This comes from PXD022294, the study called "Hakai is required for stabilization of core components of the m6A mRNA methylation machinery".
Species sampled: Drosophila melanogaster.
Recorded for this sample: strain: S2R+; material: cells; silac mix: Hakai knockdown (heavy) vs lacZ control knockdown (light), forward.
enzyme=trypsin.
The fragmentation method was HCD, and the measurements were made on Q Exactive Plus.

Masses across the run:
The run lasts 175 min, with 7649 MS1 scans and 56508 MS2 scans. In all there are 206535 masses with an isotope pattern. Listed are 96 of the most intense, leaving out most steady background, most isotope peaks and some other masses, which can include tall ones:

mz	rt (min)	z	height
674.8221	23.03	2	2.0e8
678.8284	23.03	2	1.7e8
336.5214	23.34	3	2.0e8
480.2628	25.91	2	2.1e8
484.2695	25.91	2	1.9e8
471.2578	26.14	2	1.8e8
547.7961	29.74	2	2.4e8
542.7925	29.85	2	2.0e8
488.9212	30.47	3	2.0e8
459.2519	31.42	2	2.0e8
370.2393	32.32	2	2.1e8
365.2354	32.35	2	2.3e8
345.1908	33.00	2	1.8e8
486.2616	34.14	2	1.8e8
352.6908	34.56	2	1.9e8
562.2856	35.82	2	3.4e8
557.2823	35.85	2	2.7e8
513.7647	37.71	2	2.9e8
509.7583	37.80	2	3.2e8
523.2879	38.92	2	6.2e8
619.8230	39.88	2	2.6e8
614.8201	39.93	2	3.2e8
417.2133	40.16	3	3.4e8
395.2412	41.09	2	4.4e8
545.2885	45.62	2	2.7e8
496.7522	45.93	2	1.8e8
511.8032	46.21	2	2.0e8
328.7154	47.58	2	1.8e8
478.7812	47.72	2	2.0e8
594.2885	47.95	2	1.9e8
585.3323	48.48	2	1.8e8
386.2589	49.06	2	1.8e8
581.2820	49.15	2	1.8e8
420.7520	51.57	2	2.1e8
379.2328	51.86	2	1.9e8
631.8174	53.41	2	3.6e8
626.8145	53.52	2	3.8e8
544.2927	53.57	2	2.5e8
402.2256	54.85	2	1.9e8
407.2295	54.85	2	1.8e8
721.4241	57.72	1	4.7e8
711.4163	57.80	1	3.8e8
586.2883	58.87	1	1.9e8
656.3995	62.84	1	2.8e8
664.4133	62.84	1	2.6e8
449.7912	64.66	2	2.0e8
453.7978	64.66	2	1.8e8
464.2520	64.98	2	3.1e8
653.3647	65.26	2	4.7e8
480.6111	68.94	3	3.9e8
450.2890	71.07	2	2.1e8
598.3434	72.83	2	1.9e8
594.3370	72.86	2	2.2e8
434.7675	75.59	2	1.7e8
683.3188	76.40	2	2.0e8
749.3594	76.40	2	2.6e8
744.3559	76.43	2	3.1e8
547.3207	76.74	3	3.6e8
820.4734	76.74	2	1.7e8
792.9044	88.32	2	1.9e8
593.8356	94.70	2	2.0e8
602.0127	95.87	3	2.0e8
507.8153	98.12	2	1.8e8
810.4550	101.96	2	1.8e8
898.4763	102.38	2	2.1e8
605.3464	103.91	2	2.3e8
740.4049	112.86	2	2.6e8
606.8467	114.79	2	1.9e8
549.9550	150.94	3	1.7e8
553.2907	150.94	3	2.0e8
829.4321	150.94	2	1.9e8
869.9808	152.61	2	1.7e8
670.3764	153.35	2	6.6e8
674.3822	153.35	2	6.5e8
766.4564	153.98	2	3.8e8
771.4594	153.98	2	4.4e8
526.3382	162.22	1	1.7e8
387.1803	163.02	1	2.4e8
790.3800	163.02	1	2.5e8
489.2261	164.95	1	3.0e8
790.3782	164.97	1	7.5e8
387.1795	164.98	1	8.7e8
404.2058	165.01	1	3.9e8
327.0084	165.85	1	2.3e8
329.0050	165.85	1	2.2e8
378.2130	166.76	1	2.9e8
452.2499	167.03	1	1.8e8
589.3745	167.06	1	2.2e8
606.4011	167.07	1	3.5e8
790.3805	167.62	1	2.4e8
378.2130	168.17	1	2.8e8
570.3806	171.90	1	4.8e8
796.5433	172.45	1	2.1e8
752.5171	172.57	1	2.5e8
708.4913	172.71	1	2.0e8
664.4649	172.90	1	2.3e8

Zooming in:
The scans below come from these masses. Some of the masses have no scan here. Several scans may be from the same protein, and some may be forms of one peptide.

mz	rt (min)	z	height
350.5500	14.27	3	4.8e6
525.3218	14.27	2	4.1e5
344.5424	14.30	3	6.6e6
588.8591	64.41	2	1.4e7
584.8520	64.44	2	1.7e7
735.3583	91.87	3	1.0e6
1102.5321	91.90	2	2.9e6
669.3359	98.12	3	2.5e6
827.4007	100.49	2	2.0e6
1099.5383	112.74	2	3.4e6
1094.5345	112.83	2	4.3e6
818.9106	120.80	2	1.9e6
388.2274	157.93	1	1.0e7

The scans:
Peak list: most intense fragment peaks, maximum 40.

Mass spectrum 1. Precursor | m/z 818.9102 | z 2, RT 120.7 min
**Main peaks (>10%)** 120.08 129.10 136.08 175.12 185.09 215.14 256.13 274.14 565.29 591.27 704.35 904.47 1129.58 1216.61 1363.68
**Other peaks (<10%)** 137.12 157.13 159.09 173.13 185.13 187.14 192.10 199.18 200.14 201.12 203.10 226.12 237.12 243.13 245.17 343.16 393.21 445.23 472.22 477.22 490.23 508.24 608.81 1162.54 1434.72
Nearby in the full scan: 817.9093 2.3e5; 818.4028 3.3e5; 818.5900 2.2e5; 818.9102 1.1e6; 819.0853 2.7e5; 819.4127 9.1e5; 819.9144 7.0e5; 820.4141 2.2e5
Peak labels:
- 1129.58: y10+
- 1216.61: y11+
- 565.29: y10++
- 256.13: b3-H2O+
- 120.08: immonium F
- 185.09: b2-H2O+
- 904.47: y8+
- 274.14: b3+
- 591.27: y5+
- 704.35: y6+
- 1363.68: y12+
- 175.12: y1+
- 203.10: b2+
- 477.22: y4+
- 608.81: y11++
- 226.12: PQ internal
- 173.13: SL-CO internal
- 1434.72: y13+
- 490.23: b5-H2O+
- 508.24: b5+
- 201.12: SL internal
Assignment: TTAFSPQSLLNGMNR
Estimated probability: 99%
Could also be: none found
Protein: Protein Pixie (pix, Q9VSS1)

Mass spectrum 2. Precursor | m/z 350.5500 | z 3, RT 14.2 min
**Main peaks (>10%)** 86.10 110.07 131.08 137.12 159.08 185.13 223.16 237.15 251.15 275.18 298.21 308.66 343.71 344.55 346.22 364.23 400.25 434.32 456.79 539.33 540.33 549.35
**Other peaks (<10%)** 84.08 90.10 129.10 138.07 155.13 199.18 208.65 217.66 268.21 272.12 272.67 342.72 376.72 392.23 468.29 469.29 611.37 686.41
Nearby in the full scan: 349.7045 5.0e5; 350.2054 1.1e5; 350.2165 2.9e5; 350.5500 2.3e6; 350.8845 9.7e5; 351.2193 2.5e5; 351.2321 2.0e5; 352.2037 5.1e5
Peak labels:
- 110.07: immonium H
- 251.15: b2+
- 549.35: y4+
- 343.71: y5++
- 434.32: y3+
- 456.79: y7++
- 86.10: immonium L/I
- 308.66: b5++
- 298.21: y2+
- 400.25: y6++
- 344.55: prec-H2O+++
- 185.13: y1+
- 364.23: b3+
- 223.16: a2+
- 346.22: b3-H2O+
- 275.18: y4++
- 686.41: y5+
- 376.72: b6++
- 217.66: y3++
Assignment: HLLHDK[+8.0142]IR[+10.0083]
Estimated probability: 99%
Could also be: none found
Protein: Protein Pixie (pix, Q9VSS1)

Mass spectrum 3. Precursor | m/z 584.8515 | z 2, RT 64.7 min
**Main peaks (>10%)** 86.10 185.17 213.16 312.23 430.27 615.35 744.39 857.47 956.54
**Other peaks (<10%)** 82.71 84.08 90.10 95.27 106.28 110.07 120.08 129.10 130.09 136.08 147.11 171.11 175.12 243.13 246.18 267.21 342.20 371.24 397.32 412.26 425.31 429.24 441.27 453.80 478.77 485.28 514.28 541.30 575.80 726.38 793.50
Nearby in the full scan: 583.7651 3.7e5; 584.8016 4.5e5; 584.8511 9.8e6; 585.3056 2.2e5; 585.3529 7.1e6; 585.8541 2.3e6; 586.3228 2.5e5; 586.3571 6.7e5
Peak labels:
- 213.16: b2+
- 185.17: a2+
- 956.54: y9+
- 86.10: immonium L/I
- 857.47: y8+
- 744.39: y7+
- 312.23: b3+
- 615.35: y6+
- 430.27: y4+
- 147.11: y1+
- 342.20: VIE internal
- 726.38: y7-H2O+
- 429.24: y8++
- 129.10: y1-H2O+
- 243.13: IE internal
- 425.31: b4+
- 130.09: y1-NH3+
- 478.77: y9++
- 84.08: immonium K-NH3
- 246.18: y2+
- 412.26: y4-H2O+
- 541.30: y5-NH3+
- 397.32: a4+
Assignment: VIVIEGQPSVK
Estimated probability: 99%
Could also be: none found
Protein: Protein Pixie (pix, Q9VSS1)

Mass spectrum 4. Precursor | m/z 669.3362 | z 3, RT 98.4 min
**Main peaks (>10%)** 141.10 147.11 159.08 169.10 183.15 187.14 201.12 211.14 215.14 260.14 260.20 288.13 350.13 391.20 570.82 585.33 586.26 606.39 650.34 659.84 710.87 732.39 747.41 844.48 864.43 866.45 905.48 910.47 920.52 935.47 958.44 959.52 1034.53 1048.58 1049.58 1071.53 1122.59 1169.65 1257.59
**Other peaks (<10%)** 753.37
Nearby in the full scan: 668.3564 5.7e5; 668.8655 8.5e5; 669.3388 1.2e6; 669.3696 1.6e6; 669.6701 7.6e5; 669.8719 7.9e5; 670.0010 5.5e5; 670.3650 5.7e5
Peak labels:
- 958.44: b8+
- 391.20: y3+
- 147.11: y1+
- 935.47: y8+
- 159.08: a2+
- 650.34: y5+
- 864.43: y7+
- 710.87: y12++
- 350.13: b3+
- 1071.53: b9+
- 910.47: y15++
- 1257.59: b11+
- 586.26: b5+
Assignment: DAYVHPQFIADVMKPM[+15.9949]K
Estimated probability: 98%
Could also be: none found
Protein: Protein Pixie (pix, Q9VSS1)

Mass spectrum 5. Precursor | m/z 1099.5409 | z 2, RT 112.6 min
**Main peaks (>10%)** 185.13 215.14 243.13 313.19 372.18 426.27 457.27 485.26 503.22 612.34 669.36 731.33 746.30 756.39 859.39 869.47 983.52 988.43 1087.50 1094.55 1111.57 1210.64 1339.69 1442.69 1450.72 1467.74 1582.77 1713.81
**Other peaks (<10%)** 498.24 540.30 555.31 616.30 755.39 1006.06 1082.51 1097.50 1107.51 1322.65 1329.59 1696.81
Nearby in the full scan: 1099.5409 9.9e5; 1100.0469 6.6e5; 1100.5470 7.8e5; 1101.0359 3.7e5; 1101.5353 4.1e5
Peak labels:
- 756.39: y7+
- 1111.57: y10+
- 372.18: b3+
- 983.52: y9+
- 669.36: y6+
- 1210.64: y11+
- 1582.77: y14+
- 1339.69: y12+
- 1713.81: y15+
- 243.13: b2+
- 869.47: y8+
- 485.26: b4+
- 1467.74: y13+
- 185.13: y1+
- 988.43: b8+
- 426.27: y3+
- 313.19: y2+
- 1094.55: y10-NH3+
- 612.34: y5+
- 1087.50: b9+
- 215.14: a2+
- 1442.69: b12+
- 731.33: b6+
- 1450.72: y13-NH3+
- 457.27: a4+
- 859.39: b7+
- 503.22: EEIM internal
- 555.31: y4+
- 616.30: b5+
- 1329.59: b11+
- 1322.65: y12-NH3+
Assignment: IEEIMDQEVQNLSGGELQR[+10.0083]
Estimated probability: 99%
Could also be: none found
Protein: Protein Pixie (pix, Q9VSS1)

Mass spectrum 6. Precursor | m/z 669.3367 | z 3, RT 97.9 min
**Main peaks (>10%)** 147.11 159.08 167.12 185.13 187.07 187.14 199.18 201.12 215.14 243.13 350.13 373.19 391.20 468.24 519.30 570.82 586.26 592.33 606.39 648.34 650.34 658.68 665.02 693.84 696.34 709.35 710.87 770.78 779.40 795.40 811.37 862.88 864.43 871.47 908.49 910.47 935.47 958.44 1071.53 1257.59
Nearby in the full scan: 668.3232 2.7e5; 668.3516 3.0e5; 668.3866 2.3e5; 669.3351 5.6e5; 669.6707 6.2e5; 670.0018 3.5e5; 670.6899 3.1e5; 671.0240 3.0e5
The same precursor as scan 4 and at about the same time. The peaks in common include scan 4's b11+, y1+, y3+, y5+, y7+, y8+, y12++ and y15++.
Peak labels:
- 958.44: b8+
- 391.20: y3+
- 935.47: y8+
- 159.08: a2+
- 650.34: y5+
- 864.43: y7+
- 710.87: y12++
- 350.13: b3+
- 187.07: b2+
- 811.37: b7+
- 586.26: b5+
- 1257.59: b11+
- 1071.53: b9+
- 779.40: y13++
- 147.11: y1+
- 871.47: y8-CH4SO+
- 519.30: y4+
- 185.13: IA internal
- 910.47: y15++
- 468.24: y8++
- 373.19: y3-H2O+
Assignment: DAYVHPQFIADVMKPM[+15.9949]K
Estimated probability: 99%
Could also be: none found
Protein: Protein Pixie (pix, Q9VSS1)

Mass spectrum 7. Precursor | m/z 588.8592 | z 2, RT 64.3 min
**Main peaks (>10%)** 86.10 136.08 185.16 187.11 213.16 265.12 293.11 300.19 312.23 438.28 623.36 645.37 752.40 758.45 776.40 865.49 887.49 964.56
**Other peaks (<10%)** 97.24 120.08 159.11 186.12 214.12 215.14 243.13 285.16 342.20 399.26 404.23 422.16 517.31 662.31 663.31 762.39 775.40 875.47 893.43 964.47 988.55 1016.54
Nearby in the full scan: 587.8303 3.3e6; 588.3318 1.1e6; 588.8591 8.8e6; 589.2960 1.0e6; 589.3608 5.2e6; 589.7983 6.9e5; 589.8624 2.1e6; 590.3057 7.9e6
Compared with scan 3, this peptide measures about 8.02 Da heavier. The peaks in common include scan 3's b2+ and b3+. Moved by the same mass: scan 3's y4+ to 438.28, y6+ to 623.36, y7+ to 752.40, y8+ to 865.49, y9+ to 964.56.
Peak labels:
- 213.16: b2+
- 185.16: a2+
- 964.56: y9+
- 865.49: y8+
- 86.10: immonium L/I
- 752.40: y7+
- 312.23: b3+
- 623.36: y6+
- 438.28: y4+
- 187.11: SV internal
- 159.11: SV-CO internal
- 342.20: VIE internal
- 243.13: IE internal
- 215.14: IE-CO internal
Assignment: VIVIEGQPSVK[+8.0142]
Estimated probability: 99%
Could also be: none found
Protein: Protein Pixie (pix, Q9VSS1)

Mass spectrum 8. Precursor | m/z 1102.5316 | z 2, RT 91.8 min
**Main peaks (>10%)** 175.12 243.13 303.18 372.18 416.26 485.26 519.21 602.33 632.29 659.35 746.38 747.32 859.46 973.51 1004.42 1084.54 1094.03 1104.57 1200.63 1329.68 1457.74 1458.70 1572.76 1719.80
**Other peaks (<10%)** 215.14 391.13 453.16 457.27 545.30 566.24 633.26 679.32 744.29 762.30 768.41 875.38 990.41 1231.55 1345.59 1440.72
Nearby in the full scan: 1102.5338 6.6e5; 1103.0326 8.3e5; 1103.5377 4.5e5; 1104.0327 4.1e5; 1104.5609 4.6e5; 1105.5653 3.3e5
Compared with scan 5, this peptide measures about 5.98 Da heavier. Recurring here: scan 5's b2+, b3+ and b4+. Shifted by that mass: scan 5's y15+ to 1719.80.
Peak labels:
- 746.38: y7+
- 659.35: y6+
- 973.51: y9+
- 1200.63: y11+
- 372.18: b3+
- 859.46: y8+
- 1572.76: y14+
- 1329.68: y12+
- 416.26: y3+
- 1719.80: y15+
- 175.12: y1+
- 1004.42: b8+
- 243.13: b2+
- 602.33: y5+
- 1084.54: y10-NH3+
- 1457.74: y13+
- 303.18: y2+
- 485.26: b4+
- 747.32: b6+
- 519.21: EEIM[+15.9949] internal
- 632.29: b5+
- 875.38: b7+
- 1345.59: b11+
- 215.14: a2+
- 545.30: y4+
- 391.13: M[+15.9949]DQ internal
- 1440.72: y13-NH3+
- 457.27: a4+
- 1231.55: b10+
Assignment: IEEIM[+15.9949]DQEVQNLSGGELQR
Estimated probability: 99%
Could also be: none found
Protein: Protein Pixie (pix, Q9VSS1)

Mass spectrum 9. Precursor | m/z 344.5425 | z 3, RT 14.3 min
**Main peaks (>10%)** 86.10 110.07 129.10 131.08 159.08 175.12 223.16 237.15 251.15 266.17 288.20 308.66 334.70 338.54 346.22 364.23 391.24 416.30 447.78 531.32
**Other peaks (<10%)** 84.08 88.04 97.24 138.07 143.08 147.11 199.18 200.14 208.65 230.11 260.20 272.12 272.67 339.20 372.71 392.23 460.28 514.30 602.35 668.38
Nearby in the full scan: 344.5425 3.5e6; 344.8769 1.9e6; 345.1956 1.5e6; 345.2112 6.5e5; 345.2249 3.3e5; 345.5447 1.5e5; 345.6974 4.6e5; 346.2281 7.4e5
Against scan 2, this peptide measures about 18.02 Da lighter. Shared peaks include that scan's b2+, b3+ and b5++. Shifted by that mass, divided by the ion's charge: that scan's y3+ to 416.30, y3++ to 208.65, y4++ to 266.17, y5+ to 668.38, y5++ to 334.70.
Peak labels:
- 110.07: immonium H
- 251.15: b2+
- 334.70: y5++
- 416.30: y3+
- 447.78: y7++
- 308.66: b5++
- 288.20: y2+
- 175.12: y1+
- 391.24: y6++
- 346.22: b3-H2O+
- 86.10: immonium L/I
- 364.23: b3+
- 266.17: y4++
- 338.54: prec-H2O+++
- 223.16: a2+
- 84.08: immonium K-NH3
- 668.38: y5+
- 372.71: b6++
- 208.65: y3++
- 200.14: y3-NH3++
- 514.30: y4-NH3+
- 88.04: immonium D
Assignment: HLLHDKIR
Estimated probability: 99%
Could also be: none found
Protein: Protein Pixie (pix, Q9VSS1)
Likely co-fragmented peptide: SAAAELK, charge 2, m/z 345.20; its peaks: y1+ 147.11, b2+ 159.08, b3+ 230.11, y2+ 260.20, y4+ 460.28, y5+ 531.32, y6+ 602.35

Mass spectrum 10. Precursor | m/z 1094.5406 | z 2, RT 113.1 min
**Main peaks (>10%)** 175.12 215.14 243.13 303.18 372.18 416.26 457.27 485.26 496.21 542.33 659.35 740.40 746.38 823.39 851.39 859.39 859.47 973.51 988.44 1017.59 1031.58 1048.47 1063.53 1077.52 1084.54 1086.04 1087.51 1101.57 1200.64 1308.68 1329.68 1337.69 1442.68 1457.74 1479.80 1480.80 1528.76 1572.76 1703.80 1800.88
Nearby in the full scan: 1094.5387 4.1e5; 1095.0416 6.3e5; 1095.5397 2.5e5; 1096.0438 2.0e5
Compared with scan 5, the neutral mass is about 10.00 Da lighter. The peaks in common include that scan's b2+, b3+, b4+, b7+, b8+, b9+ and b12+. Shifted by that mass: scan 5's y2+ to 303.18, y3+ to 416.26, y6+ to 659.35, y7+ to 746.38, y8+ to 859.47.
Peak labels:
- 746.38: y7+
- 1101.57: y10+
- 973.51: y9+
- 1200.64: y11+
- 659.35: y6+
- 372.18: b3+
- 1329.68: y12+
- 1572.76: y14+
- 1703.80: y15+
- 243.13: b2+
- 175.12: y1+
- 1087.51: b9+
- 859.47: y8+
- 1442.68: b12+
- 416.26: y3+
- 1457.74: y13+
- 988.44: b8+
- 485.26: b4+
- 1084.54: y10-NH3+
- 303.18: y2+
- 215.14: a2+
- 457.27: a4+
- 859.39: b7+
Assignment: IEEIMDQEVQNLSGGELQR
Estimated probability: 90%
Could also be: none found
Protein: Protein Pixie (pix, Q9VSS1)

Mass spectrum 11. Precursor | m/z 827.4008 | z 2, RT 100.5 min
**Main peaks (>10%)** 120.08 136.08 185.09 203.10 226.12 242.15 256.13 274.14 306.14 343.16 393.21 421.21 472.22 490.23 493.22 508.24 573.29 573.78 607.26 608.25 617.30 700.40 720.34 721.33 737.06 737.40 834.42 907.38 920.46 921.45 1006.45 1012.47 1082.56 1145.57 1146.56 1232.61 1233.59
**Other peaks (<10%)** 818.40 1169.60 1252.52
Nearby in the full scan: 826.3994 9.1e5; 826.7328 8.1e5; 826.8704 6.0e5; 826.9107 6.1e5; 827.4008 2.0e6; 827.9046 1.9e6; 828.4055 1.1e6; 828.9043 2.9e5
Compared with scan 1, the neutral mass is about 16.98 Da heavier. Recurring here: that scan's b2+, b3+ and b5+. Shifted by that mass, divided by the ion's charge: scan 1's y5+ to 608.25, y6+ to 721.33, y8+ to 921.45, y10+ to 1146.56, y10++ to 573.78.
Peak labels:
- 1146.56: y10+
- 573.78: y10++
- 256.13: b3-H2O+
- 608.25: y5+
- 1233.59: y11+
- 274.14: b3+
- 185.09: b2-H2O+
- 721.33: y6+
- 493.22: y4+
- 120.08: immonium F
- 921.45: y8+
- 1082.56: y10-CH4SO+
- 490.23: b5-H2O+
- 393.21: a4+
- 617.30: y11++
- 203.10: b2+
- 508.24: b5+
- 226.12: PQ internal
- 421.21: b4+
- 306.14: AFS internal
- 834.42: y7+
- 818.40: prec-H2O++
- 1169.60: y11-CH4SO+
Assignment: TTAFSPQSLLN[+0.9840]GM[+15.9949]NR
Estimated probability: 98%
Could also be: none found
Protein: Protein Pixie (pix, Q9VSS1)

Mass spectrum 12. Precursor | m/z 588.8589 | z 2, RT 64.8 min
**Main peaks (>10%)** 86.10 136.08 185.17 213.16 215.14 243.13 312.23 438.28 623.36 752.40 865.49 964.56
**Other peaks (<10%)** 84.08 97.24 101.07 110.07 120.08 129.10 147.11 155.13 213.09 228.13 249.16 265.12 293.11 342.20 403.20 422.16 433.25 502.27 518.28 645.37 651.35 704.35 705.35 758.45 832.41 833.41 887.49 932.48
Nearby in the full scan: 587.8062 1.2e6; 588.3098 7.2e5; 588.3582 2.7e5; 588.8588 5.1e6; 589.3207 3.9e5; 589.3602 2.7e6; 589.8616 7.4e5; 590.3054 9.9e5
Same precursor as scan 7 and at about the same time. Shared peaks include that scan's b2+, b3+, y4+, y6+, y7+, y8+ and y9+.
Peak labels:
- 213.16: b2+
- 185.17: a2+
- 964.56: y9+
- 86.10: immonium L/I
- 865.49: y8+
- 752.40: y7+
- 312.23: b3+
- 438.28: y4+
- 623.36: y6+
- 215.14: IE-CO internal
- 243.13: IE internal
- 342.20: VIE internal
- 155.13: y1+
- 433.25: y8++
- 101.07: immonium Q
Assignment: VIVIEGQPSVK[+8.0142]
Estimated probability: 99%
Could also be: none found
Protein: Protein Pixie (pix, Q9VSS1)

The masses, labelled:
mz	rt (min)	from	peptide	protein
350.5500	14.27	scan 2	HLLHDK[+8.0142]IR[+10.0083]	pix
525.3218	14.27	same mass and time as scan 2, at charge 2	HLLHDK[+8.0142]IR[+10.0083]	pix
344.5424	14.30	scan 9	HLLHDKIR	pix
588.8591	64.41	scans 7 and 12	VIVIEGQPSVK[+8.0142]	pix
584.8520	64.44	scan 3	VIVIEGQPSVK	pix
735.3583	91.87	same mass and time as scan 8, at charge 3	IEEIM[+15.9949]DQEVQNLSGGELQR	pix
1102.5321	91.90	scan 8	IEEIM[+15.9949]DQEVQNLSGGELQR	pix
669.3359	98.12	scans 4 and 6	DAYVHPQFIADVMKPM[+15.9949]K	pix
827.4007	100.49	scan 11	TTAFSPQSLLN[+0.9840]GM[+15.9949]NR	pix
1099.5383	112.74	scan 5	IEEIMDQEVQNLSGGELQR[+10.0083]	pix
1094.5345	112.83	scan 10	IEEIMDQEVQNLSGGELQR	pix
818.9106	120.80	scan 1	TTAFSPQSLLNGMNR	pix
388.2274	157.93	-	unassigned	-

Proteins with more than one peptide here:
- Scans 1, 2, 3, 4, 5, 6, 7, 8, 9, 10, 11 and 12: 5 peptides of Protein Pixie (pix, Q9VSS1). These scans cover residues 434-477 and 540-565 of its 611 residues.